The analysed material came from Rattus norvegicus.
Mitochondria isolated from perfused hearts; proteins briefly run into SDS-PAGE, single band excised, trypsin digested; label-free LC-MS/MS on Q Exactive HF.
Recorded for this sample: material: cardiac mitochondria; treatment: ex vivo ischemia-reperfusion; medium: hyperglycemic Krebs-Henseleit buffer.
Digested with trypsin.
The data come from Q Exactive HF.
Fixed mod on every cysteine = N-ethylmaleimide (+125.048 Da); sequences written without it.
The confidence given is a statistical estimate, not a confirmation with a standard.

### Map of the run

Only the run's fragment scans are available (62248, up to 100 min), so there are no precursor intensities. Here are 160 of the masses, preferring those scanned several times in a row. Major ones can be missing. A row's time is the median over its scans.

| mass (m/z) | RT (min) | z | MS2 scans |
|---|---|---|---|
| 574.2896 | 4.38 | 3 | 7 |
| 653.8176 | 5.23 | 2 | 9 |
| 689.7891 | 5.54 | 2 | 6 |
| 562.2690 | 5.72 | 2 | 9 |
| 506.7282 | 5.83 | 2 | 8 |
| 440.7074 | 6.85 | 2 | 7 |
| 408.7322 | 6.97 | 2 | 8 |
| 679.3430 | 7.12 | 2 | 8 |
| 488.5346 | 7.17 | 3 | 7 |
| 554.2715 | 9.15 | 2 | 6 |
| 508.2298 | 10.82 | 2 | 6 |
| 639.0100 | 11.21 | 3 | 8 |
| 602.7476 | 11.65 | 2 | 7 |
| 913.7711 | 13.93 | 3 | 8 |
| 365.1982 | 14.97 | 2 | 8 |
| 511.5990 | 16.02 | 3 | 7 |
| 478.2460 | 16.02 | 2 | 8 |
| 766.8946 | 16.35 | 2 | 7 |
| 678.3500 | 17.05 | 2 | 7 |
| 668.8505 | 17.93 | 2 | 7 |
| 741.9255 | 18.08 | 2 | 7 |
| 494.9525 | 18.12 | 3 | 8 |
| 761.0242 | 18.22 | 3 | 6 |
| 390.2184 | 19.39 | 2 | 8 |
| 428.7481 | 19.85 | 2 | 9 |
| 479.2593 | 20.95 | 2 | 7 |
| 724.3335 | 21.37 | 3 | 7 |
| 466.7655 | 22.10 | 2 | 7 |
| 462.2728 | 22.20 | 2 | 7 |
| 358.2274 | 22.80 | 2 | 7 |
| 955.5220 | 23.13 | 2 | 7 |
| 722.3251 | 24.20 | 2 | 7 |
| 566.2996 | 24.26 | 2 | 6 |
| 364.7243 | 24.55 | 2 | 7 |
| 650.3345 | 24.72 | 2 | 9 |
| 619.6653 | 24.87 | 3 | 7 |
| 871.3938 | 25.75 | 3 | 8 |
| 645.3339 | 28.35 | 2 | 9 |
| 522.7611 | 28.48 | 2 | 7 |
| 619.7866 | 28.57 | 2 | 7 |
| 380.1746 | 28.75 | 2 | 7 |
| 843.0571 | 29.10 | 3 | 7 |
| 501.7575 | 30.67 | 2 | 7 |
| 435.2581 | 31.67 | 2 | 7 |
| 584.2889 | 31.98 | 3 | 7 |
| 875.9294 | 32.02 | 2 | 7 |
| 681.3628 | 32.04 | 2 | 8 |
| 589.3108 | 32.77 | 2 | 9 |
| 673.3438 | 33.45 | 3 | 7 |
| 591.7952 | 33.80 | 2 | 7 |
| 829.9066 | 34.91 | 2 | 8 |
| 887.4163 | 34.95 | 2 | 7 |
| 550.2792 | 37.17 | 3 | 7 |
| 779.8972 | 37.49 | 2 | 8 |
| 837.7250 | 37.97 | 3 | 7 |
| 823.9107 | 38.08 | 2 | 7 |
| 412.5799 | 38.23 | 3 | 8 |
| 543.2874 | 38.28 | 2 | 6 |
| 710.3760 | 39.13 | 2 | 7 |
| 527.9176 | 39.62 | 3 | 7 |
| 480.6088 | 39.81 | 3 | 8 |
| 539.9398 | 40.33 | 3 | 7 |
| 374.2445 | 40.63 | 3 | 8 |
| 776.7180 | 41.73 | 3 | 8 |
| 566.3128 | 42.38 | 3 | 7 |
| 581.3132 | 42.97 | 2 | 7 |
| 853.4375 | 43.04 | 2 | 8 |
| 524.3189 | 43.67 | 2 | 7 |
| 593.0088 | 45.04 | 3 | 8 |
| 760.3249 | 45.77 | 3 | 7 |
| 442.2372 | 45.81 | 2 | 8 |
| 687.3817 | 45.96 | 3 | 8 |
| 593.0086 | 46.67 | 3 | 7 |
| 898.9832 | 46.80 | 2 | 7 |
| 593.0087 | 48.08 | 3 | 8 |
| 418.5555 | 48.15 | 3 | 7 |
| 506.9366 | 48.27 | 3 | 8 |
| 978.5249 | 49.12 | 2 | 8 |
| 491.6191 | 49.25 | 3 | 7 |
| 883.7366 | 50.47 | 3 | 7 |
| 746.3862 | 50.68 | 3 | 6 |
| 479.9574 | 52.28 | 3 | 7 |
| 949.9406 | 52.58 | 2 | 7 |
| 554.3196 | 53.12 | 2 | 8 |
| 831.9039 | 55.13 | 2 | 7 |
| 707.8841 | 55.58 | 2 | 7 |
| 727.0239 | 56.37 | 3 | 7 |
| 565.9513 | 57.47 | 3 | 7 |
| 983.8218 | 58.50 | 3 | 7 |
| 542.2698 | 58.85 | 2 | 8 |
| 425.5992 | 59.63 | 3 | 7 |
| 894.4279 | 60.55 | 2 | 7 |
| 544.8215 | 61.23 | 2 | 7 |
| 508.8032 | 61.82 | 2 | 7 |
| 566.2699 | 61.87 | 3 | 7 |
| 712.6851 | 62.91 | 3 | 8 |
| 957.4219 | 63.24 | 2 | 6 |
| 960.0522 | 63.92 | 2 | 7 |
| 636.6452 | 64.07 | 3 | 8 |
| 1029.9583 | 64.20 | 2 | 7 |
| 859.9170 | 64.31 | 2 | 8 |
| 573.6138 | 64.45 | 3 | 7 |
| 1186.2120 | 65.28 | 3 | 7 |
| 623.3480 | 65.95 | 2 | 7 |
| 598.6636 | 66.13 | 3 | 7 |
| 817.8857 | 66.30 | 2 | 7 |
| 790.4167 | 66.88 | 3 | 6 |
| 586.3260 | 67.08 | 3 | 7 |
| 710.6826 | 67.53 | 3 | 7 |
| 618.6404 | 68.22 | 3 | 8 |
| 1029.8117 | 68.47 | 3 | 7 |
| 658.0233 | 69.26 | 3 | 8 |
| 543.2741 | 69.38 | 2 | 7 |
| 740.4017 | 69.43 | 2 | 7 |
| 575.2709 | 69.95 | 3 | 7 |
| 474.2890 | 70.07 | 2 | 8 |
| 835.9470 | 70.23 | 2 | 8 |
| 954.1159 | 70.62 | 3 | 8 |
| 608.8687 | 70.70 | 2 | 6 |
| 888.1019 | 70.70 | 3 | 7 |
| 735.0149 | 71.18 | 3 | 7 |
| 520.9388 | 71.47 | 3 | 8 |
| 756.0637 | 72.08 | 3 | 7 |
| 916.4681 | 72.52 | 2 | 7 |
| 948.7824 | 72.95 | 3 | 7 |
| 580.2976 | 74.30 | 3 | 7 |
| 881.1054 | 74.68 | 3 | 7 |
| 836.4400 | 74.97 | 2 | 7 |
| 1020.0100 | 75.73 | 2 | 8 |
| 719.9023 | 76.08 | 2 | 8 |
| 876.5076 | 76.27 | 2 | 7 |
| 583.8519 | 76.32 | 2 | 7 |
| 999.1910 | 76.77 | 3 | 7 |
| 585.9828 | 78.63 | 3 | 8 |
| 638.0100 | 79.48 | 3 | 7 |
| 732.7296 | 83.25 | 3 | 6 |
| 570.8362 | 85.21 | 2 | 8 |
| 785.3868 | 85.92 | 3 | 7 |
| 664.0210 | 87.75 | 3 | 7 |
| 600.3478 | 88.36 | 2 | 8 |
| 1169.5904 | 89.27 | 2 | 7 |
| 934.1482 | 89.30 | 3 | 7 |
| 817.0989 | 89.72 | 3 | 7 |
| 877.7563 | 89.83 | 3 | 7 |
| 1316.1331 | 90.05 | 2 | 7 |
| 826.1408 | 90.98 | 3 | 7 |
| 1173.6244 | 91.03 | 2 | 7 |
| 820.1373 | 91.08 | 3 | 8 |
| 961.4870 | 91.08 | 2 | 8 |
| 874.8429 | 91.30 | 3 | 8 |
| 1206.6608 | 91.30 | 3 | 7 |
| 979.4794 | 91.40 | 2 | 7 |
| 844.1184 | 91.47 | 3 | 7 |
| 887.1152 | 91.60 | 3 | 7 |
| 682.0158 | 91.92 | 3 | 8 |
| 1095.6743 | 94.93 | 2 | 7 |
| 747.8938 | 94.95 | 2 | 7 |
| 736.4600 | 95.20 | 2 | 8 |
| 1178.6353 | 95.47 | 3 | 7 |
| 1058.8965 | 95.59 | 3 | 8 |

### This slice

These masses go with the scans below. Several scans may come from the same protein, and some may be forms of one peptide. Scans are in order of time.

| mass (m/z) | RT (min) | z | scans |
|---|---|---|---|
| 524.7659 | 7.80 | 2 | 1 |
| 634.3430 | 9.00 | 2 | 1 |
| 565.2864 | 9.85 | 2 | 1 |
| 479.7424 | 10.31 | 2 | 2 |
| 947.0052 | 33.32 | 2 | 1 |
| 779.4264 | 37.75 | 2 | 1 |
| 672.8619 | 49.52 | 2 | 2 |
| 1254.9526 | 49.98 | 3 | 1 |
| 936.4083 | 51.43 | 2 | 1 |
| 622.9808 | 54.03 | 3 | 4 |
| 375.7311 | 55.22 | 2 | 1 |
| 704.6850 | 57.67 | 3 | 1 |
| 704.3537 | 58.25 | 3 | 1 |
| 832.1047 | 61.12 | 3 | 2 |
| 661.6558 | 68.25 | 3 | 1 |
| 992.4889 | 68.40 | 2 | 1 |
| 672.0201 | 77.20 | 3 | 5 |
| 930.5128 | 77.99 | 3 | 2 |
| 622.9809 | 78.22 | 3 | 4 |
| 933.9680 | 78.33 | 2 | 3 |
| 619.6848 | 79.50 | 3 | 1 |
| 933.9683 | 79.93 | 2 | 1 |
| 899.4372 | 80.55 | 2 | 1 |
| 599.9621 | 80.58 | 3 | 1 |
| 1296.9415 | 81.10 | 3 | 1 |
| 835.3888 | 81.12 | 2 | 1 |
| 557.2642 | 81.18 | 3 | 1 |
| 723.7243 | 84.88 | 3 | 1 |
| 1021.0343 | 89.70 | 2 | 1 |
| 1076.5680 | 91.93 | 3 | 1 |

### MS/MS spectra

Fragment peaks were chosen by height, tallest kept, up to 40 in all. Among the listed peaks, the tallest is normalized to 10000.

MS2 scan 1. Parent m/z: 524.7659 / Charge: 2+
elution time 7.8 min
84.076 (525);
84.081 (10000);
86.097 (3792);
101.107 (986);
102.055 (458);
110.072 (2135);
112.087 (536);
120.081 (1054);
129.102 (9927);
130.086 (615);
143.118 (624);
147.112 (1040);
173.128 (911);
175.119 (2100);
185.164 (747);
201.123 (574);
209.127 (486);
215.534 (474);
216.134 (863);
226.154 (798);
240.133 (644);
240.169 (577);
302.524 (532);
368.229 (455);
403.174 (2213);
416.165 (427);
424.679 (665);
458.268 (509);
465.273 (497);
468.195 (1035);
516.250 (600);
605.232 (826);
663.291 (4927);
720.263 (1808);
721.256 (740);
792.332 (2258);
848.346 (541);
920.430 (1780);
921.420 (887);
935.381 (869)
Peak identities: {"84.08": "imm K-NH3", "101.11": "a1", "102.06": "imm E", "112.09": "imm R-NH3", "175.12": "y1", "240.17": "b2-NH3", "368.23": "b3-H2O", "403.17": "y2", "516.25": "p-NH3++", "663.29": "y4", "792.33": "y5", "920.43": "y6"}
Assignment: KKEPYCR - confident, 99%
Protein: L-2-hydroxyglutarate dehydrogenase, mitochondrial (L2hgdh, D3ZVS2)

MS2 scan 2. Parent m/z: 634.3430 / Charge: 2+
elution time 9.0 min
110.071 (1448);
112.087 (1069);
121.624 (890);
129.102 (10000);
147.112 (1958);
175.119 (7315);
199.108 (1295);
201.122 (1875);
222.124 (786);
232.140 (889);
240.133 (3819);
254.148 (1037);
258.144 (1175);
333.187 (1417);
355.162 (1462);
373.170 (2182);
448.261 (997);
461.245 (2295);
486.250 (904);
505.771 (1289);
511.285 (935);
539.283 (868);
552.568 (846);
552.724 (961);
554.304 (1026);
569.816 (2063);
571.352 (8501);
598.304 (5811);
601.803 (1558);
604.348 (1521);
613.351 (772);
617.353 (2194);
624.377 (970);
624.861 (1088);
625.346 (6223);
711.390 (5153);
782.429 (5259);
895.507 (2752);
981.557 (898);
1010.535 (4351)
Peak identities: {"110.07": "imm H", "112.09": "imm R-NH3", "175.12": "y1", "232.14": "y2", "240.13": "b2-H2O", "258.14": "b2", "333.19": "y3", "355.16": "b3-H2O", "373.17": "b3", "448.26": "y8++", "461.25": "y4", "486.25": "b4", "505.77": "y9++", "539.28": "b5-H2O", "569.82": "y10++", "598.30": "y5", "711.39": "y6", "782.43": "y7", "895.51": "y8", "1010.54": "y9"}
Assignment: EKDLALHQTGR - confident, 99%
Protein: L-2-hydroxyglutarate dehydrogenase, mitochondrial (L2hgdh, D3ZVS2)

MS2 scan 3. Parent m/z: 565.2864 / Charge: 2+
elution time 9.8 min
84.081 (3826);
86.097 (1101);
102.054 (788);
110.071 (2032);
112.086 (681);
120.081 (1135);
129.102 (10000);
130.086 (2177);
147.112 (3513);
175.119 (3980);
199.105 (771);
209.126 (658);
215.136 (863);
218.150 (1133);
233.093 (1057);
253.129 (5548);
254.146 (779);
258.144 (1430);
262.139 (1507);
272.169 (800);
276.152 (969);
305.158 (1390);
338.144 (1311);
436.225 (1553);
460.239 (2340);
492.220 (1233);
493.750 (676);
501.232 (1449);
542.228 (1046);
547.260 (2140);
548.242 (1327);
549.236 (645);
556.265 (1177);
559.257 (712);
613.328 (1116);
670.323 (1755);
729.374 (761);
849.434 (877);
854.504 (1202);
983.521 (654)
Peak identities: no ion series assigned
Assignment: no reliable match

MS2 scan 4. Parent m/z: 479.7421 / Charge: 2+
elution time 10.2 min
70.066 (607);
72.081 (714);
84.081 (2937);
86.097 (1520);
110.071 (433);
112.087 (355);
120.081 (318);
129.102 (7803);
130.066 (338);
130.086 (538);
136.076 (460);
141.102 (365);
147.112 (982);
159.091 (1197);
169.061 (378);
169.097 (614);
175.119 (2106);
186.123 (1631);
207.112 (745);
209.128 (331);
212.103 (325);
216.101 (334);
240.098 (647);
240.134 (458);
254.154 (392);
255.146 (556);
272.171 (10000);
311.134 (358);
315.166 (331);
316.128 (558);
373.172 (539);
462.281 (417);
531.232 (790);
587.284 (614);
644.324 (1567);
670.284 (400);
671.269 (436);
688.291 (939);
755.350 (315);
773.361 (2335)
Peak identities: {"84.08": "imm K-NH3", "86.10": "imm L/I", "112.09": "imm R-NH3", "169.10": "b2-NH3", "175.12": "y1", "186.12": "b2", "315.17": "b3", "531.23": "y3", "644.32": "y4", "755.35": "y5-H2O", "773.36": "y5"}
Assignment: GKEIQCR - probable, 95%
Protein: L-2-hydroxyglutarate dehydrogenase, mitochondrial (L2hgdh, D3ZVS2)

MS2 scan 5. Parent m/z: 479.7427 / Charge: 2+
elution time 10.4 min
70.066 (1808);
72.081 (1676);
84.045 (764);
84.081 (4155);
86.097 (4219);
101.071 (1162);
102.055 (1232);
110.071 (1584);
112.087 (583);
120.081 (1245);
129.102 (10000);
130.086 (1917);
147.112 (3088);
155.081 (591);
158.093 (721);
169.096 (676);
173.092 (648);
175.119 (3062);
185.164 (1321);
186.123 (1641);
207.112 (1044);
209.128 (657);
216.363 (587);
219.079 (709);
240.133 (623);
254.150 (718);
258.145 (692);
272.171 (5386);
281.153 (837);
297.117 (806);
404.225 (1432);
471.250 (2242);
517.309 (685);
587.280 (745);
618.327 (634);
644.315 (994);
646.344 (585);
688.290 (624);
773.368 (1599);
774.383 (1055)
The same precursor as scan 4 and at about the same time. Shared peaks include scan 4's b2, y1, y4 and y5.
Peak identities: {"84.05": "imm E-H2O", "84.08": "imm K-NH3", "86.10": "imm L/I", "101.07": "imm Q", "102.06": "imm E", "112.09": "imm R-NH3", "158.09": "y1-NH3", "169.10": "b2-NH3", "175.12": "y1", "186.12": "b2", "644.32": "y4", "773.37": "y5"}
Assignment: GKEIQCR - likely, 80%
Protein: L-2-hydroxyglutarate dehydrogenase, mitochondrial (L2hgdh, D3ZVS2), if the peptide is right

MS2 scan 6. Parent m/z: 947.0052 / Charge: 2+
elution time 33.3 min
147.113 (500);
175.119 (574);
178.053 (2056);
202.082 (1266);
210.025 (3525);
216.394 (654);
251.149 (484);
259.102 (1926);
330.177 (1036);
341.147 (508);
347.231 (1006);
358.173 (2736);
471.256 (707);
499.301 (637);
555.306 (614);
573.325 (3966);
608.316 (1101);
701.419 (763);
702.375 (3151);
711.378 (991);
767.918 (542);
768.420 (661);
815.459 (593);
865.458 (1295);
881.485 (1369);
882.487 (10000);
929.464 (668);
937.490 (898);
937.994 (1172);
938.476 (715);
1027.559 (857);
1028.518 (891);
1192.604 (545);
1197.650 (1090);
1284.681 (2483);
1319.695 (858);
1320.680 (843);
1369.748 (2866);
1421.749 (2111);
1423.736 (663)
Peak identities: {"147.11": "y1", "202.08": "b2", "251.15": "int. IH", "259.10": "b3", "330.18": "a4", "341.15": "b4-NH3", "347.23": "y3", "358.17": "b4", "471.26": "b5", "555.31": "y5-H2O", "573.33": "y5", "608.32": "b6", "701.42": "y6", "702.38": "y12-H2O++", "711.38": "y12++", "767.92": "y13++", "768.42": "y13++ isotope", "865.46": "b9", "937.49": "p-H2O++", "937.99": "p-NH3++", "1027.56": "y8", "1028.52": "b10", "1197.65": "y10", "1284.68": "y11", "1319.70": "b12", "1421.75": "y12"}
Assignment: NSGVIHSGIYYKPESLK as its M+1 isotope - confident, 99%
Protein: L-2-hydroxyglutarate dehydrogenase, mitochondrial (L2hgdh, D3ZVS2)

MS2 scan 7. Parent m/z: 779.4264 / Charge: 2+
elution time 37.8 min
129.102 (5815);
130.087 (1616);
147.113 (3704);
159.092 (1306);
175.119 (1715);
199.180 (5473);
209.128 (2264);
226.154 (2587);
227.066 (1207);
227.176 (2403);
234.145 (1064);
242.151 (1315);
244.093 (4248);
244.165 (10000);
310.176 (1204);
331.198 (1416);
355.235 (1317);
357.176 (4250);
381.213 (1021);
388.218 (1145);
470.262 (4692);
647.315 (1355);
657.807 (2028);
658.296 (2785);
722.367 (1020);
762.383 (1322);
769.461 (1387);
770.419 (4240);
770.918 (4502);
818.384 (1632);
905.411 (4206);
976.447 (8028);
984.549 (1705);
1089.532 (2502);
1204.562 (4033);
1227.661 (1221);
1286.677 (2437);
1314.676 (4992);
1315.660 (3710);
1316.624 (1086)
Peak identities: {"129.10": "y1-H2O", "130.09": "y1-NH3", "147.11": "y1", "159.09": "imm W", "226.15": "y2-H2O", "244.17": "y2", "331.20": "y3", "388.22": "y4", "769.46": "b7", "770.42": "p-H2O++", "770.92": "p-NH3++", "984.55": "b9", "1227.66": "b11", "1314.68": "b12"}
Assignment: GRTVIIEQSWGSPK - probable, 90%
Protein: 60 kDa heat shock protein, mitochondrial (Hspd1, P63039)
Probably mixed in: ILQDIASGNHEFSK, 2+, precursor 779.89. Ions: b2 227.18, y2 234.15, b3 355.24, y3 381.21, b4 470.26, y5 647.32, y7 818.38, y8 905.41, y9 976.45, y10 1089.53, y11 1204.56

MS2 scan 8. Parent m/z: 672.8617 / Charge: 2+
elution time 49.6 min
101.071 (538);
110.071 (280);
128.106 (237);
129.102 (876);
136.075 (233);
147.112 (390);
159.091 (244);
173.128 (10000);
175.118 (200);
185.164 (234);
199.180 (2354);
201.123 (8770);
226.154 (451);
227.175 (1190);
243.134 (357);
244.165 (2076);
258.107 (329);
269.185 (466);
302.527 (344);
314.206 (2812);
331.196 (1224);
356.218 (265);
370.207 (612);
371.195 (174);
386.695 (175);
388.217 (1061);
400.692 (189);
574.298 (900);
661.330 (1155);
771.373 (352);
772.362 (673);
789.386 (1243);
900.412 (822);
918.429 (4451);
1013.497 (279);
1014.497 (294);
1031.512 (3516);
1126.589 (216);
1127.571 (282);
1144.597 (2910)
Against scan 7, the neutral mass is about 213.13 Da lighter. Shared peaks include scan 7's y1, y2, y3 and y4.
Peak identities: {"101.07": "imm Q", "129.10": "y1-H2O", "147.11": "y1", "159.09": "imm W", "173.13": "a2", "199.18": "int. II-CO", "201.12": "b2", "226.15": "y2-H2O", "227.18": "int. II", "243.13": "int. IE", "244.17": "y2", "258.11": "int. EQ", "314.21": "b3", "331.20": "y3", "356.22": "int. IIE", "370.21": "y4-H2O", "371.20": "y4-NH3", "388.22": "y4", "574.30": "y5", "661.33": "y6", "771.37": "y7-H2O", "772.36": "y7-NH3", "789.39": "y7", "900.41": "y8-H2O", "918.43": "y8", "1013.50": "y9-H2O", "1014.50": "y9-H2O isotope", "1031.51": "y9", "1126.59": "y10-H2O", "1127.57": "y10-NH3", "1144.60": "y10"}
Assignment: TVIIEQSWGSPK - confident, 99%
Protein: 60 kDa heat shock protein, mitochondrial (Hspd1, P63039)

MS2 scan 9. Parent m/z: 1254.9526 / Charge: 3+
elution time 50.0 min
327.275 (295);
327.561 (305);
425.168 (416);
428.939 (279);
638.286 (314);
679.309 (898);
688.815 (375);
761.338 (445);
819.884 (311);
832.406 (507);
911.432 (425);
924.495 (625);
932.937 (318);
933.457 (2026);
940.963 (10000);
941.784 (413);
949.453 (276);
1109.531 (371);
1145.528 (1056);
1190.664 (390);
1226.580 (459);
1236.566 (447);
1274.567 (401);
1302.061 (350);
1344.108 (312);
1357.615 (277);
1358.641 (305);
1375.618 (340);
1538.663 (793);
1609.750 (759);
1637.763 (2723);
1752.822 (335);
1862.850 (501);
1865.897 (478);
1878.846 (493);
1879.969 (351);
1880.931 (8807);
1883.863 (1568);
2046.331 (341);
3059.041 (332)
Peak identities: no ion series assigned
Assignment: not identified

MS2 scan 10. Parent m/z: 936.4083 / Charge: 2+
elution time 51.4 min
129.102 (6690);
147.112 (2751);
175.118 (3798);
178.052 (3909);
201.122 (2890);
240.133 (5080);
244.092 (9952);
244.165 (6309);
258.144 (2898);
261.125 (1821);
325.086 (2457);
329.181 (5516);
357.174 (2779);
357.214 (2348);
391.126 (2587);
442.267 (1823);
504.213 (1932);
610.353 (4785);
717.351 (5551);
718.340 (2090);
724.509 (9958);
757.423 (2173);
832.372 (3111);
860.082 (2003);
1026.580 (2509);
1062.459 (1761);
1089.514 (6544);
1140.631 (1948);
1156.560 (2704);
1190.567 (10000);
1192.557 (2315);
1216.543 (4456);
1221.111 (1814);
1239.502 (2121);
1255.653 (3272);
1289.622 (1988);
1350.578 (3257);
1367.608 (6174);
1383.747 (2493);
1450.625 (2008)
Peak identities: no ion series assigned
Assignment: unidentified
Several fragments fit a peptide of similar m/z: GTVVMKDGNVIFPAPTPK, 2+, precursor 936.01. Ions: y1 147.11, y2 244.17, b3 258.14, b4 357.21, y4 442.27, y6 610.35, y7 757.42

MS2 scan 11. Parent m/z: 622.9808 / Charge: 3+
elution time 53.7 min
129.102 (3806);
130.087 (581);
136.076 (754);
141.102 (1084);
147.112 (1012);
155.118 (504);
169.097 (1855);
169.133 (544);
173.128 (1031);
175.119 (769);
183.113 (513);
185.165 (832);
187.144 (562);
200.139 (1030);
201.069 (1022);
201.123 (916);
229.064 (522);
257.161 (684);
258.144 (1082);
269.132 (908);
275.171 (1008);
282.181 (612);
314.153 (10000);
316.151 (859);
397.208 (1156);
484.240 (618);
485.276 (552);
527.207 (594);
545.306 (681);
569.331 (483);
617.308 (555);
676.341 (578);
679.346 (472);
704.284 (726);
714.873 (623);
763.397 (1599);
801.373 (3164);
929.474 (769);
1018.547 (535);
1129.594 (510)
Peak identities: {"129.10": "y1-H2O", "130.09": "y1-NH3", "141.10": "int. PA-CO", "147.11": "y1", "169.10": "int. PA", "173.13": "int. SL-CO", "183.11": "int. SL-H2O", "201.07": "a1", "201.12": "int. SL", "257.16": "y2-H2O", "258.14": "y2-NH3", "275.17": "y2", "282.18": "int. IPA", "314.15": "a2", "316.15": "int. LDS", "397.21": "int. PALD", "484.24": "int. PALDS", "527.21": "int. PANED", "617.31": "p-NH3+++", "679.35": "y12++", "714.87": "y13++", "763.40": "y14++", "801.37": "y7", "929.47": "y8", "1129.59": "y10"}
Assignment: CIPALDSLKPANEDQK - confident, 99%
Protein: 60 kDa heat shock protein, mitochondrial (Hspd1, P63039)

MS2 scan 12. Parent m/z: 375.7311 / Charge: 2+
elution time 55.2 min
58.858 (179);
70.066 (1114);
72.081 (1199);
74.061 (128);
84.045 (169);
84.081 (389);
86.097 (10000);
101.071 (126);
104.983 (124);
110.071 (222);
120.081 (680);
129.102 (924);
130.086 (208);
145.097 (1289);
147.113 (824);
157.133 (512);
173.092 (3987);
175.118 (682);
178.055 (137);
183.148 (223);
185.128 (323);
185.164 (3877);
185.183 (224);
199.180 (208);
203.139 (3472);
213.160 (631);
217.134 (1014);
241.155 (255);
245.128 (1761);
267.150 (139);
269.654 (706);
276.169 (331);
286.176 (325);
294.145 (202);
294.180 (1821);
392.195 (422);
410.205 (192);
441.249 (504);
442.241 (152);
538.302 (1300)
Peak identities: no ion series assigned
Assignment: unknown

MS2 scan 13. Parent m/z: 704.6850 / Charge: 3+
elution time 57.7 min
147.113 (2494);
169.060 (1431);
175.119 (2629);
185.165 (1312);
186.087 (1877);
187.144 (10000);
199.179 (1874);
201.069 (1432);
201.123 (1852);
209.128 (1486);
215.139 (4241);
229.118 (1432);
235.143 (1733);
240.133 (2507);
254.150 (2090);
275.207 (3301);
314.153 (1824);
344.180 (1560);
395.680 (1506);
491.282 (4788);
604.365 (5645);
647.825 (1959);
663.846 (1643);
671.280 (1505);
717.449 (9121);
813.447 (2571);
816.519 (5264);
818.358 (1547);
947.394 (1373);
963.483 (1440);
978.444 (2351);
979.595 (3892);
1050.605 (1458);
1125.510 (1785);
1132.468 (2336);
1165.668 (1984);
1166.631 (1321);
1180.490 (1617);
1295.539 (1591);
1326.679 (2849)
Peak identities: {"147.11": "y1", "169.06": "b2-NH3", "186.09": "b2", "201.12": "int. LS", "275.21": "y2", "491.28": "y4", "604.37": "y5", "671.28": "b5", "717.45": "y6", "816.52": "y7", "818.36": "b6", "963.48": "y15++", "979.60": "y8", "1050.61": "y9", "1132.47": "b9", "1295.54": "b10"}
Assignment: GQKCEFQDAYVLLSEKK as its M+1 isotope - confident, 98%
Protein: 60 kDa heat shock protein, mitochondrial (Hspd1, P63039)

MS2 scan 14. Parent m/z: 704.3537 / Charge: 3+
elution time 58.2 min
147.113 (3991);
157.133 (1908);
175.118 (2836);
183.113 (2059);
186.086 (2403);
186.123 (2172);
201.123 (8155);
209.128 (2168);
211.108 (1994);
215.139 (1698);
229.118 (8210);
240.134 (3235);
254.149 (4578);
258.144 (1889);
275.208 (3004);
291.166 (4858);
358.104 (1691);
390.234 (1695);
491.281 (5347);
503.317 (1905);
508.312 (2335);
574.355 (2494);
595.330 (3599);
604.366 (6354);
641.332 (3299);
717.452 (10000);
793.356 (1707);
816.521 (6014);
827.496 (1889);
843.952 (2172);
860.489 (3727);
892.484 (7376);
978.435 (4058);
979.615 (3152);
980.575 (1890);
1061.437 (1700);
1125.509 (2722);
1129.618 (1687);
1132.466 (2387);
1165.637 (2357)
Peak identities: {"147.11": "y1", "186.09": "b2", "275.21": "y2", "491.28": "y4", "604.37": "y5", "717.45": "y6", "816.52": "y7", "1061.44": "b8", "1132.47": "b9", "1165.64": "y10"}
Assignment: GQKCEFQDAYVLLSEKK - confident, 99%
Protein: 60 kDa heat shock protein, mitochondrial (Hspd1, P63039)

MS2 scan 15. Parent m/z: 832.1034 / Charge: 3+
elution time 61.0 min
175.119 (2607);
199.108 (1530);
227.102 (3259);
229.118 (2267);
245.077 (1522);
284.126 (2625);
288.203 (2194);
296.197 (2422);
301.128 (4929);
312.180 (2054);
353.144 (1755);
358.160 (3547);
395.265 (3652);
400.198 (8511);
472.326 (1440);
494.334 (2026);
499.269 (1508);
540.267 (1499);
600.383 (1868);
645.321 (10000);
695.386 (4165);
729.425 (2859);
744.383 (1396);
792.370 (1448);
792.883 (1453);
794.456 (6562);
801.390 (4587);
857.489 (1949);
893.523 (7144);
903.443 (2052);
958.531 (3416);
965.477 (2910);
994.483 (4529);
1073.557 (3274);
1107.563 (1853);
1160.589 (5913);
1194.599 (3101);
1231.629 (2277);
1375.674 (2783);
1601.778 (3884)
Peak identities: {"175.12": "y1", "199.11": "int. PE-CO", "227.10": "int. PE", "284.13": "int. PEG", "288.20": "y2", "296.20": "int. VPV", "301.13": "b2", "395.27": "int. VPVV", "400.20": "b3", "472.33": "y4", "494.33": "int. PVVVV", "600.38": "y5", "695.39": "b6", "729.43": "y6", "792.88": "y15-NH3++", "794.46": "b7", "801.39": "y15++", "857.49": "y7", "893.52": "b8", "958.53": "y8", "1073.56": "y9", "1160.59": "y10", "1231.63": "y11", "1375.67": "y13", "1601.78": "y15"}
Assignment: YHVPVVVVPEGSASDTQEQAILR - confident, 99%
Protein: Dolichyl-diphosphooligosaccharide--protein glycosyltransferase subunit 2 (Rpn2, P25235)

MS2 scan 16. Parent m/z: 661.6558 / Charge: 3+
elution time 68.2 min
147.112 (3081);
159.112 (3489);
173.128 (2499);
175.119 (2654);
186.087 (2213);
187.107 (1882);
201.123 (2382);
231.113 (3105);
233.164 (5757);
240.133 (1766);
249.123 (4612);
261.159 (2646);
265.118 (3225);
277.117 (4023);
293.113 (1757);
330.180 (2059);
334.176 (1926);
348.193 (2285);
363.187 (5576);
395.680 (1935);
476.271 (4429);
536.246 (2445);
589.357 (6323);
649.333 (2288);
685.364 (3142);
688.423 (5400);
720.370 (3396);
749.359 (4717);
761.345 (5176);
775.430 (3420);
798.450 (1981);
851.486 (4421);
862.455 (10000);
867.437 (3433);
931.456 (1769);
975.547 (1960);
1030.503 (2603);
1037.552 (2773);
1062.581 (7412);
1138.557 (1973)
Compared with scan 14, the neutral mass is about 128.09 Da lighter. Shared peaks include scan 14's b2 and y1. Moved by the same mass: that scan's y4 to 363.19 (y3 here), y5 to 476.27 (y4 here), y6 to 589.36 (y5 here), y7 to 688.42 (y6 here), y10 to 1037.55 (y9 here).
Peak identities: {"147.11": "y1", "186.09": "b2", "334.18": "int. AYV", "363.19": "y3", "476.27": "y4", "589.36": "y5", "688.42": "y6", "851.49": "y7", "1037.55": "y9"}
Assignment: GQKCEFQDAYVLLSEK - confident, 99%
Protein: 60 kDa heat shock protein, mitochondrial (Hspd1, P63039)
Probably mixed in: EYYFAITMER, 2+, precursor 661.81. Ions: y1 175.12, b2 293.11, y4 536.25, y5 649.33, y6 720.37, y7 867.44, y8 1030.50

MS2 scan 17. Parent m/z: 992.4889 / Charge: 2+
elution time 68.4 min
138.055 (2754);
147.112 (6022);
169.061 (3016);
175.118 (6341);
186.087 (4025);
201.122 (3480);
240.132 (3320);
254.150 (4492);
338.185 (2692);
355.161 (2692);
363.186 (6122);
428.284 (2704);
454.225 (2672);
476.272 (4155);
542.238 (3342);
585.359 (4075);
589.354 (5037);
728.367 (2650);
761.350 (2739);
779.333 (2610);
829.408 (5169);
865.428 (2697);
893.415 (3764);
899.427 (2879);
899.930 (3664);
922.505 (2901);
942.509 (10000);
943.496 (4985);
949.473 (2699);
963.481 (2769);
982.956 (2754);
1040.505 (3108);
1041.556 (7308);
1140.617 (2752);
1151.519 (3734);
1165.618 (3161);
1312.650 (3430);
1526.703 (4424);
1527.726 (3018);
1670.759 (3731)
Peak identities: {"147.11": "y1", "169.06": "b2-NH3", "186.09": "b2", "363.19": "y3", "476.27": "y4", "542.24": "b4", "589.35": "y5", "899.43": "y14++", "899.93": "y14++ isotope", "963.48": "y15++", "982.96": "p-H2O++", "1165.62": "y10"}
Assignment: GQKCEFQDAYVLLSEK as its M+1 isotope - possible, 60% / GQKCEFQ[Deamidated]DAYVLLSEK - possible, 40%
Protein: 60 kDa heat shock protein, mitochondrial (Hspd1, P63039)

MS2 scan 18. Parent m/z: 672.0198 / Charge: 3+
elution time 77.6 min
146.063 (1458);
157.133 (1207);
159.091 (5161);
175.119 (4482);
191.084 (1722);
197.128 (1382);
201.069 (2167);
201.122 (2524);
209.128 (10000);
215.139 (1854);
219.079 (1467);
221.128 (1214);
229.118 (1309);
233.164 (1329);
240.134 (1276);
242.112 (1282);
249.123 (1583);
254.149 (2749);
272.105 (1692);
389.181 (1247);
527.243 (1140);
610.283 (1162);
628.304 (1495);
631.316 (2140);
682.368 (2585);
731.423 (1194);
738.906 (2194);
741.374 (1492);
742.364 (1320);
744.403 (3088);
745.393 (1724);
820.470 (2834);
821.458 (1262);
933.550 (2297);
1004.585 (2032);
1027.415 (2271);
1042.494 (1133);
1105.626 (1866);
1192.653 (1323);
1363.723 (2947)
Peak identities: no ion series assigned
Assignment: no confident match

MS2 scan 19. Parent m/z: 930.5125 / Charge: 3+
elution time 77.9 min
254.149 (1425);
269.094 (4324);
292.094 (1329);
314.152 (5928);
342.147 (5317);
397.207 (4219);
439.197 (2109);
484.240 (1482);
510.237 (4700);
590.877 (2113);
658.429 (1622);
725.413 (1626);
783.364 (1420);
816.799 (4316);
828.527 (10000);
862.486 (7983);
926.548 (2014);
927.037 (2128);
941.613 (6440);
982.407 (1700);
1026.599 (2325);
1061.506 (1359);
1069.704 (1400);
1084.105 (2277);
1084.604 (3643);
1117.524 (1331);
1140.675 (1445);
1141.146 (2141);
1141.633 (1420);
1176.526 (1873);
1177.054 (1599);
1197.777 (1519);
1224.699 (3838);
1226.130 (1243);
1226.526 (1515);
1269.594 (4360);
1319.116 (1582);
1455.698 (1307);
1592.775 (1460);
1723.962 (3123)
Against scan 11, the neutral mass is about 922.60 Da heavier. Shifted by that mass, divided by the ion's charge: scan 11's y1 to 1069.70 (y9 here), y2 to 1197.78 (y10 here), y7 to 1723.96 (y15 here), y14++ to 1224.70 (y22++ here).
Peak identities: {"314.15": "a2", "342.15": "b2", "397.21": "int. PALD", "439.20": "b3", "484.24": "int. PALDS", "510.24": "b4", "590.88": "y10-NH3++", "658.43": "y5", "816.80": "y22+++", "828.53": "y7", "862.49": "y15++", "926.55": "y16++", "941.61": "y8", "1026.60": "y18++", "1069.70": "y9", "1084.11": "y19++", "1084.60": "y19++ isotope", "1197.78": "y10", "1224.70": "y22++", "1592.78": "b14", "1723.96": "y15"}
Assignment: CIPALDSLKPANEDQKIGIEIIKR - confident, 99%
Protein: 60 kDa heat shock protein, mitochondrial (Hspd1, P63039)

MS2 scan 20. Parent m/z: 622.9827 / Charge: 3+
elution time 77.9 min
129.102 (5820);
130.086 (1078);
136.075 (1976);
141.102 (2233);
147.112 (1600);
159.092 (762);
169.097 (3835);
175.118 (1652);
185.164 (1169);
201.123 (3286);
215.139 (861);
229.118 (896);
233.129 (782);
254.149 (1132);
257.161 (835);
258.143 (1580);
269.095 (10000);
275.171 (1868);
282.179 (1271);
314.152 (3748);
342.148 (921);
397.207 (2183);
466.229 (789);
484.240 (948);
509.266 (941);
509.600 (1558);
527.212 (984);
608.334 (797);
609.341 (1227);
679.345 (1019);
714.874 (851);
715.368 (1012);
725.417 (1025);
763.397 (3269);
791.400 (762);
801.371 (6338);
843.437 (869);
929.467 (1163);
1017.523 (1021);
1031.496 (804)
The same precursor as scan 11, but 24 min later. Shared peaks include scan 11's y1, y2, y7, y8, y12++, y13++ and y14++.
Peak identities: {"129.10": "y1-H2O", "130.09": "y1-NH3", "147.11": "y1", "257.16": "y2-H2O", "258.14": "y2-NH3", "275.17": "y2", "282.18": "int. IPA", "314.15": "a2", "342.15": "b2", "397.21": "int. PALD", "484.24": "int. PALDS", "509.27": "y14+++", "509.60": "y14+++ isotope", "527.21": "int. PANED", "679.35": "y12++", "714.87": "y13++", "763.40": "y14++", "801.37": "y7", "929.47": "y8"}
Assignment: CIPALDSLKPANEDQK - probable, 90%
Protein: 60 kDa heat shock protein, mitochondrial (Hspd1, P63039)

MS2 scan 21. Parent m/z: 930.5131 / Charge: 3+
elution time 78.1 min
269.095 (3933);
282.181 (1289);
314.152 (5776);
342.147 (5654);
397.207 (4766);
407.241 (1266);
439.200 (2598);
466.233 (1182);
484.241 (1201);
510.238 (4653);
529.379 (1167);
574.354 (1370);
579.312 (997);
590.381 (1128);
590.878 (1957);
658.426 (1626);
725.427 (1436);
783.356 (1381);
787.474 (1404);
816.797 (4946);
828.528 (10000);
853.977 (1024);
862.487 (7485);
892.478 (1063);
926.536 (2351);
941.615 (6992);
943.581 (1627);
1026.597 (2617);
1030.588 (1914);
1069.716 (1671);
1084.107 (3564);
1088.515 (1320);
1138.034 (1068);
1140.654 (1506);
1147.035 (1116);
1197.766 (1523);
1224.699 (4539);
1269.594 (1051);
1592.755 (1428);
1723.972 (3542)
Same precursor as scan 19 and at about the same time. Shared peaks include scan 19's y10, y15, y15++, y16++, y18++, y19++, y22++ and y22+++.
Peak identities: {"282.18": "int. IPA", "314.15": "a2", "342.15": "b2", "397.21": "int. PALD", "439.20": "b3", "484.24": "int. PALDS", "510.24": "b4", "529.38": "y4", "590.38": "y10-H2O++", "590.88": "y10-NH3++", "658.43": "y5", "816.80": "y22+++", "828.53": "y7", "853.98": "y15-NH3++", "862.49": "y15++", "926.54": "y16++", "941.62": "y8", "1026.60": "y18++", "1069.72": "y9", "1084.11": "y19++", "1140.65": "y20++", "1197.77": "y10", "1224.70": "y22++", "1592.76": "b14", "1723.97": "y15"}
Assignment: CIPALDSLKPANEDQKIGIEIIKR - confident, 99%
Protein: 60 kDa heat shock protein, mitochondrial (Hspd1, P63039)

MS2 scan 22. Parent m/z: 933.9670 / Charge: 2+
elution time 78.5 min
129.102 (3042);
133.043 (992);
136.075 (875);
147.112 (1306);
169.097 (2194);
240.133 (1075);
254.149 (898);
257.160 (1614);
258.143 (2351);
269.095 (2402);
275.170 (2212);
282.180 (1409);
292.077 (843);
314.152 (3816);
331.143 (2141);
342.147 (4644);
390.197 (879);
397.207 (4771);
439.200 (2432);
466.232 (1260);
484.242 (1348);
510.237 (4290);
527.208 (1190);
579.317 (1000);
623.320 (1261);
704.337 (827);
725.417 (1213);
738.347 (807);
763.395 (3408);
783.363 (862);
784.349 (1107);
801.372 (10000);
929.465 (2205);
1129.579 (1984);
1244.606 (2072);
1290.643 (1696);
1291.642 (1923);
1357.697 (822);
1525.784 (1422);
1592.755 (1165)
Same neutral mass as scan 11, at another charge, but 25 min later. Recurring here: scan 11's y1, y2, y7, y8, y10 and y14++.
Peak identities: {"129.10": "y1-H2O", "147.11": "y1", "169.10": "int. PA", "257.16": "y2-H2O", "258.14": "y2-NH3", "275.17": "y2", "282.18": "int. IPA", "314.15": "a2", "342.15": "b2", "390.20": "y3", "397.21": "int. PALD", "439.20": "b3", "484.24": "int. PALDS", "510.24": "b4", "527.21": "int. PANED", "623.32": "b5", "738.35": "b6", "763.40": "y14++", "783.36": "y7-H2O", "784.35": "y7-NH3", "801.37": "y7", "929.47": "y8", "1129.58": "y10", "1244.61": "y11", "1357.70": "y12", "1525.78": "y14", "1592.76": "b14"}
Assignment: CIPALDSLKPANEDQK - confident, 99%
Protein: 60 kDa heat shock protein, mitochondrial (Hspd1, P63039)

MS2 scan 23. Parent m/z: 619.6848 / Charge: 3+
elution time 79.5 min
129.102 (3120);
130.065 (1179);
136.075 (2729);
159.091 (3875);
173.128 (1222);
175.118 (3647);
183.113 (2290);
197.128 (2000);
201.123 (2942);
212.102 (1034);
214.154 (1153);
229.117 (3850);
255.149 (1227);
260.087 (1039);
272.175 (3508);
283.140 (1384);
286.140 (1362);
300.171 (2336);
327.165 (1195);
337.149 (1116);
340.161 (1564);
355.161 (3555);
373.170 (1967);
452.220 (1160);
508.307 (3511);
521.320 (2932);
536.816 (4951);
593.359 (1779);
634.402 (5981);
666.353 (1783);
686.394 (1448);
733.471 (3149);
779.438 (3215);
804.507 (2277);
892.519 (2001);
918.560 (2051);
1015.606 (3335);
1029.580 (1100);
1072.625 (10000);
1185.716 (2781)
Peak identities: {"159.09": "imm W", "175.12": "y1", "201.12": "a2", "212.10": "int. PN", "229.12": "b2", "260.09": "int. DGS", "272.18": "int. IW-CO", "283.14": "int. PNA", "286.14": "b3", "300.17": "int. IW", "340.16": "int. GPNA", "355.16": "b4-H2O", "373.17": "b4", "508.31": "y9++", "521.32": "y4", "536.82": "y10++", "593.36": "y11++", "634.40": "y5", "686.39": "y12++", "733.47": "y6", "804.51": "y7", "918.56": "y8", "1015.61": "y9", "1072.63": "y10", "1185.72": "y11"}
Assignment: LDGSIWLGPNAVLAFKR - confident, 99%
Protein: L-2-hydroxyglutarate dehydrogenase, mitochondrial (L2hgdh, D3ZVS2)

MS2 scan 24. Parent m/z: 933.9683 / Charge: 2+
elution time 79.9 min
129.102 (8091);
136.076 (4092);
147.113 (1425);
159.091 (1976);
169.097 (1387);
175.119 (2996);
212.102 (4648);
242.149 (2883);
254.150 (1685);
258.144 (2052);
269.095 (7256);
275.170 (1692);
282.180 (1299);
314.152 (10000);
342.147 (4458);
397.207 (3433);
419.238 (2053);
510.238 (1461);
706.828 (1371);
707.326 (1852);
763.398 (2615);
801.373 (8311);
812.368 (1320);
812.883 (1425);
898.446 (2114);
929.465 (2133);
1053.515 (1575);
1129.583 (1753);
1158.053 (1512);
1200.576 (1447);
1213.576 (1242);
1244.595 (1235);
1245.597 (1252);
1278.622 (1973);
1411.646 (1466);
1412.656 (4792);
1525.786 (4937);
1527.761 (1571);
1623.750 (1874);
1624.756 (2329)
The same neutral mass as scan 11, in a different charge state, but 26 min later. Recurring here: that scan's y1, y2, y7, y8, y10 and y14++.
Peak identities: {"129.10": "y1-H2O", "147.11": "y1", "258.14": "y2-NH3", "275.17": "y2", "282.18": "int. IPA", "314.15": "a2", "342.15": "b2", "397.21": "int. PALD", "510.24": "b4", "763.40": "y14++", "801.37": "y7", "929.47": "y8", "1129.58": "y10", "1244.60": "y11", "1245.60": "y11 isotope", "1525.79": "y14"}
Assignment: CIPALDSLKPANEDQK - confident, 99%
Protein: 60 kDa heat shock protein, mitochondrial (Hspd1, P63039)

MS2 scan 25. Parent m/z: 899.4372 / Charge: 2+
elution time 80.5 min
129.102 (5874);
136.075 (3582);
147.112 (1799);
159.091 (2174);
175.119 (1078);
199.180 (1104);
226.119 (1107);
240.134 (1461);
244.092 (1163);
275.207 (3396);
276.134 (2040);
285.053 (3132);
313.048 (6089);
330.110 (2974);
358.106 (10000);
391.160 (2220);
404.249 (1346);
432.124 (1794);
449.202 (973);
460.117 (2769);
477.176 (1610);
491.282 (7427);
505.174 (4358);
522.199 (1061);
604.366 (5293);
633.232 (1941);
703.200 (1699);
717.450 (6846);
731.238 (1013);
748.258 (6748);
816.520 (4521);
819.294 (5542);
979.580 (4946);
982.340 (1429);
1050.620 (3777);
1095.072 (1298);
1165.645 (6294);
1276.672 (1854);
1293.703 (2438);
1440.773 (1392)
Relative to scan 14, the neutral mass is about 313.18 Da lighter. Recurring here: that scan's y1, y2, y4, y5, y6, y7 and y10. Shifted by that mass: scan 14's b8 to 748.26 (b5 here), b9 to 819.29 (b6 here).
Peak identities: {"129.10": "y1-H2O", "136.08": "imm Y", "147.11": "y1", "244.09": "int. QD", "275.21": "y2", "276.13": "int. FQ", "330.11": "a2", "358.11": "b2", "391.16": "int. FQD", "404.25": "y3", "449.20": "int. DAYV", "477.18": "a3", "491.28": "y4", "505.17": "b3", "604.37": "y5", "633.23": "b4", "717.45": "y6", "731.24": "b5-NH3", "748.26": "b5", "816.52": "y7", "819.29": "b6", "979.58": "y8", "1050.62": "y9", "1165.65": "y10", "1276.67": "y11-NH3", "1293.70": "y11", "1440.77": "y12"}
Assignment: CEFQDAYVLLSEKK - confident, 99%
Protein: 60 kDa heat shock protein, mitochondrial (Hspd1, P63039)

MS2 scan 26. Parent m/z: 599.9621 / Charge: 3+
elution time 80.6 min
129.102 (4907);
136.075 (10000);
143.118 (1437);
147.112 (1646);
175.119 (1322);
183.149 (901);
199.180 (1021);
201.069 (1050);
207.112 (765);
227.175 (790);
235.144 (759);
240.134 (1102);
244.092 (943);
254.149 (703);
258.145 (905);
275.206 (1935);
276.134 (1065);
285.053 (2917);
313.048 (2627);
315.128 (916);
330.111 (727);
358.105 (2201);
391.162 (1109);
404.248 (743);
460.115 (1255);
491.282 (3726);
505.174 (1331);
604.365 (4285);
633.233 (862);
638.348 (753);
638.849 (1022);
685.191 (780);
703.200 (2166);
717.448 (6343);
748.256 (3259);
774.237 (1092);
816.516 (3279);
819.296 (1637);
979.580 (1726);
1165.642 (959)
Same neutral mass as scan 25, in a different charge state and at about the same time. Recurring here: that scan's y2, y3, y4, y5, y6, y7, y8 and y10.
Peak identities: {"129.10": "y1-H2O", "136.08": "imm Y", "147.11": "y1", "199.18": "int. LL-CO", "201.07": "a1", "227.18": "int. LL", "240.13": "int. EK-H2O", "244.09": "int. QD", "258.15": "int. EK", "275.21": "y2", "276.13": "int. FQ", "315.13": "int. QDA", "330.11": "a2", "358.11": "b2", "391.16": "int. FQD", "404.25": "y3", "491.28": "y4", "505.17": "b3", "604.37": "y5", "633.23": "b4", "638.35": "y11-H2O++", "638.85": "y11-H2O++ isotope", "717.45": "y6", "748.26": "b5", "816.52": "y7", "819.30": "b6", "979.58": "y8", "1165.64": "y10"}
Assignment: CEFQDAYVLLSEKK - confident, 99%
Protein: 60 kDa heat shock protein, mitochondrial (Hspd1, P63039)

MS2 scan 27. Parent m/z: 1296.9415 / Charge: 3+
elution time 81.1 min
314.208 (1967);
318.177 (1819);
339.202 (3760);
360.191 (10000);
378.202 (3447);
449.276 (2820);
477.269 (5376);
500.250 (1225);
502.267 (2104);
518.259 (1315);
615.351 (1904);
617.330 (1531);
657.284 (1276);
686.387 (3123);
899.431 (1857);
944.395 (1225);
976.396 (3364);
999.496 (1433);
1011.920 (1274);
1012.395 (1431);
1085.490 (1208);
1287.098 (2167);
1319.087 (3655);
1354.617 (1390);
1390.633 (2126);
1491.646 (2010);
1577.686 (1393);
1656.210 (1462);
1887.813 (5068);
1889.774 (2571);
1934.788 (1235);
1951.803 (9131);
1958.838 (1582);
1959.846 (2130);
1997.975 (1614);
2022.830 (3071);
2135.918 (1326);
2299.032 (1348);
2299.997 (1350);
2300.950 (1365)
Peak identities: no ion series assigned
Assignment: unknown

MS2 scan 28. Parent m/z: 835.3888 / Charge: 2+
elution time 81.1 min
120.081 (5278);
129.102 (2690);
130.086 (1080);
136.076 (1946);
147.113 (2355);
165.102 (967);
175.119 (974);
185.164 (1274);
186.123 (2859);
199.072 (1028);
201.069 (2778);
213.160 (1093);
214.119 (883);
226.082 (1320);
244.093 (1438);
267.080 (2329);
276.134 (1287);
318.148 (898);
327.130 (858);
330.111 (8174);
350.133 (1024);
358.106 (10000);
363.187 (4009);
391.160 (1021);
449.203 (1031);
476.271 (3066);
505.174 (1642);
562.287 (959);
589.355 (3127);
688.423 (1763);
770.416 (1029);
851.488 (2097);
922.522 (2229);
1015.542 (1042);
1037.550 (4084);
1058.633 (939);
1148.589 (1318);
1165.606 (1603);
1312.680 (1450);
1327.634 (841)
Compared with scan 25, this peptide measures about 128.10 Da lighter. The peaks in common include that scan's b2, b3 and y1. Moved by the same mass: scan 25's y4 to 363.19 (y3 here), y5 to 476.27 (y4 here), y6 to 589.36 (y5 here), y7 to 688.42 (y6 here), y8 to 851.49 (y7 here).
Peak identities: {"120.08": "imm F", "129.10": "y1-H2O", "130.09": "y1-NH3", "136.08": "imm Y", "147.11": "y1", "185.16": "int. VL-CO", "201.07": "a1", "213.16": "int. VL", "244.09": "int. QD", "276.13": "int. FQ", "330.11": "a2", "350.13": "int. DAY", "358.11": "b2", "363.19": "y3", "391.16": "int. FQD", "449.20": "int. DAYV", "476.27": "y4", "505.17": "b3", "589.36": "y5", "688.42": "y6", "851.49": "y7", "922.52": "y8", "1037.55": "y9", "1148.59": "y10-NH3", "1165.61": "y10", "1312.68": "y11"}
Assignment: CEFQDAYVLLSEK - confident, 99%
Protein: 60 kDa heat shock protein, mitochondrial (Hspd1, P63039)

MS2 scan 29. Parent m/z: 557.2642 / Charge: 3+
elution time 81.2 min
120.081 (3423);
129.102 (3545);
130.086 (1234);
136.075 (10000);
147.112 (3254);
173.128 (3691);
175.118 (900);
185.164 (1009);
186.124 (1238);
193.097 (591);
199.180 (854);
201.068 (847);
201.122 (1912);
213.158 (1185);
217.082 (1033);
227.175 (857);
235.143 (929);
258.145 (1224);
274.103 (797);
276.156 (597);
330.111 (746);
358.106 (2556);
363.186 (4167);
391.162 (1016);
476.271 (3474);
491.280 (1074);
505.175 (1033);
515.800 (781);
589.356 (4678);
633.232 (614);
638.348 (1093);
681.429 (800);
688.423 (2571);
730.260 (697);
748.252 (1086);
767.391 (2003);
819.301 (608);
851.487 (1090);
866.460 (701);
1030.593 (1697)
Same neutral mass as scan 28, at another charge and at about the same time. Shared peaks include that scan's b2, b3, y1, y3, y4, y5, y6 and y7.
Peak identities: {"120.08": "imm F", "129.10": "y1-H2O", "130.09": "y1-NH3", "136.08": "imm Y", "147.11": "y1", "173.13": "int. LS-CO", "185.16": "int. VL-CO", "199.18": "int. LL-CO", "201.07": "a1", "201.12": "int. LS", "213.16": "int. VL", "217.08": "int. SE", "227.18": "int. LL", "258.15": "y2-H2O", "276.16": "y2", "330.11": "a2", "358.11": "b2", "363.19": "y3", "391.16": "int. FQD", "476.27": "y4", "505.18": "b3", "589.36": "y5", "633.23": "b4", "688.42": "y6", "748.25": "b5", "819.30": "b6", "851.49": "y7"}
Assignment: CEFQDAYVLLSEK - confident, 99%
Protein: 60 kDa heat shock protein, mitochondrial (Hspd1, P63039)

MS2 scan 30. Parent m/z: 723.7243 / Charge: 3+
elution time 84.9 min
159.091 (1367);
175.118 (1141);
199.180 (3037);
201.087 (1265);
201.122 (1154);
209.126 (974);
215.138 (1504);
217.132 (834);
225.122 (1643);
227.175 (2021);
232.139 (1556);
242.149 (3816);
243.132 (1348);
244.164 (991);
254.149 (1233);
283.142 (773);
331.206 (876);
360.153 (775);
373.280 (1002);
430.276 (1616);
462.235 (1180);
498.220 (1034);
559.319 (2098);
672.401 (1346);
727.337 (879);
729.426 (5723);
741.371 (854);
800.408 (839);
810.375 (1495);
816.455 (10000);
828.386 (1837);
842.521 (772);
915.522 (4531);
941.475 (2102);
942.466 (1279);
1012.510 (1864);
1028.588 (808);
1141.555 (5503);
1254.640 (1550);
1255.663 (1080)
Peak identities: {"175.12": "y1", "201.09": "int. AE", "215.14": "int. IT", "225.12": "int. EL-H2O", "232.14": "y2", "243.13": "int. EL", "331.21": "y3", "430.28": "y4", "462.24": "b8-H2O++", "559.32": "y5", "672.40": "y6", "727.34": "b6", "729.43": "y7", "810.38": "b7-H2O", "816.46": "y8", "828.39": "b7", "915.52": "y9", "941.48": "b8", "1012.51": "b9", "1141.56": "b10", "1254.64": "b11"}
Assignment: KACADITLAELVSGLEVVGR - confident, 99%
Protein: Guanine nucleotide-binding protein G(I)/G(S)/G(T) subunit beta-3 (Gnb3, P52287)

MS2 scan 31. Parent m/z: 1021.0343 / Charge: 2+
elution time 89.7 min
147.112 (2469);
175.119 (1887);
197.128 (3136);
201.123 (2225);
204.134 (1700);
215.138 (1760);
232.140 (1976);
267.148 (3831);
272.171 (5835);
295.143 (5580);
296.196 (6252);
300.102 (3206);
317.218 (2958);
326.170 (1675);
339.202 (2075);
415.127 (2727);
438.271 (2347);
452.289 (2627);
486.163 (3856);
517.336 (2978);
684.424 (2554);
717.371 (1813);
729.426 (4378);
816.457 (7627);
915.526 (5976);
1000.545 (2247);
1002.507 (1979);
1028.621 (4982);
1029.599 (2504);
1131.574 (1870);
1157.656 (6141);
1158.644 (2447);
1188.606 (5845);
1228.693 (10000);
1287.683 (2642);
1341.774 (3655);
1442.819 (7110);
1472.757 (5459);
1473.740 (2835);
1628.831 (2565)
Relative to scan 30, this peptide measures about 128.10 Da lighter. The peaks in common include that scan's y1, y2, y7, y8 and y9.
Peak identities: {"175.12": "y1", "232.14": "y2", "300.10": "b2", "415.13": "int. CAD", "486.16": "b4", "729.43": "y7", "816.46": "y8", "915.53": "y9", "1028.62": "y10", "1157.66": "y11", "1228.69": "y12", "1341.77": "y13", "1442.82": "y14"}
Assignment: ACADITLAELVSGLEVVGR - confident, 99%
Protein: Guanine nucleotide-binding protein G(I)/G(S)/G(T) subunit beta-3 (Gnb3, P52287)
Probably mixed in: ITVVGVGQVGMACAISILGK, 2+, precursor 1021.06. Ions: y1 147.11, y2 204.13, b2 215.14, y3 317.22, y5 517.34, y9 1000.55, y11 1188.61, y12 1287.68, y14 1472.76

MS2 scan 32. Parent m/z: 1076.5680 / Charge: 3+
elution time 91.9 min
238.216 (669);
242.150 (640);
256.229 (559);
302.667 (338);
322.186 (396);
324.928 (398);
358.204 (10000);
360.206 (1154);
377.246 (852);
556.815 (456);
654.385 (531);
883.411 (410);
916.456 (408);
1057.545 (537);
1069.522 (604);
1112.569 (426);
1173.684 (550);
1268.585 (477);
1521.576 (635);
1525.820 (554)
Peak identities: no ion series assigned
Assignment: no peptide assigned

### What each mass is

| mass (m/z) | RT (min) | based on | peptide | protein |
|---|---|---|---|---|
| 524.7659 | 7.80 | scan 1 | KKEPYCR | L2hgdh |
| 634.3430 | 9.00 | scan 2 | EKDLALHQTGR | L2hgdh |
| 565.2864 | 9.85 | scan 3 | no label | - |
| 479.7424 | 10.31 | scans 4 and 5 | GKEIQCR | L2hgdh |
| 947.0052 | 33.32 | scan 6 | NSGVIHSGIYYKPESLK as its M+1 isotope | L2hgdh |
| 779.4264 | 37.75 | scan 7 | GRTVIIEQSWGSPK | Hspd1 |
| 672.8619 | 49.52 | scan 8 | TVIIEQSWGSPK | Hspd1 |
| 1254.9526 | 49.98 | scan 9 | no label | - |
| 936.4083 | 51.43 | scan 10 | no label | - |
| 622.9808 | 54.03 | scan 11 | CIPALDSLKPANEDQK | Hspd1 |
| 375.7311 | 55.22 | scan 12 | no label | - |
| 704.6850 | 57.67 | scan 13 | GQKCEFQDAYVLLSEKK as its M+1 isotope | Hspd1 |
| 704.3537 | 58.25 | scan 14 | GQKCEFQDAYVLLSEKK | Hspd1 |
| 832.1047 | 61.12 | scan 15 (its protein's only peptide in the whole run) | YHVPVVVVPEGSASDTQEQAILR | Rpn2 (rests on one peptide) |
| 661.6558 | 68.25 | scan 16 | GQKCEFQDAYVLLSEK | Hspd1 |
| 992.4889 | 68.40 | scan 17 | GQKCEFQDAYVLLSEK as its M+1 isotope (uncertain) | Hspd1 |
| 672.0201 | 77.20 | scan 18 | no label | - |
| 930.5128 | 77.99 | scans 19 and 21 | CIPALDSLKPANEDQKIGIEIIKR | Hspd1 |
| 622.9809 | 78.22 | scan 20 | CIPALDSLKPANEDQK | Hspd1 |
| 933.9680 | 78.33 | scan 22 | CIPALDSLKPANEDQK | Hspd1 |
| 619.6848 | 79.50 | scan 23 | LDGSIWLGPNAVLAFKR | L2hgdh |
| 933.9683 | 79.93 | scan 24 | CIPALDSLKPANEDQK | Hspd1 |
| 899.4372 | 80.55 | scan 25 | CEFQDAYVLLSEKK | Hspd1 |
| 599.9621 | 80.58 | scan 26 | CEFQDAYVLLSEKK | Hspd1 |
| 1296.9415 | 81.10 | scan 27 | no label | - |
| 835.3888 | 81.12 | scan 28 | CEFQDAYVLLSEK | Hspd1 |
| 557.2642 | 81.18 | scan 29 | CEFQDAYVLLSEK | Hspd1 |
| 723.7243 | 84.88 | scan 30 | KACADITLAELVSGLEVVGR | Gnb3 |
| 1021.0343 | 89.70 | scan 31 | ACADITLAELVSGLEVVGR | Gnb3 |
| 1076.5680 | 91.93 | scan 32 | no label | - |

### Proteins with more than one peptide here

- Scans 1, 2, 4, 6 and 23: 5 peptides of L-2-hydroxyglutarate dehydrogenase, mitochondrial (L2hgdh, D3ZVS2). These scans cover residues 82-109, 174-180, 247-253 and 319-335 of its 471 residues. Scan 5 may belong here too.
- Scans 7, 8, 11, 13, 14, 16, 17, 19, 20, 21, 22, 24, 25, 26, 28 and 29: 8 peptides of 60 kDa heat shock protein, mitochondrial (Hspd1, P63039). These scans cover residues 59-72, 234-250 and 447-470 of its 573 residues.
- Scans 30 and 31: 2 peptides of Guanine nucleotide-binding protein G(I)/G(S)/G(T) subunit beta-3 (Gnb3, P52287). These scans cover residues 23-42 of its 340 residues.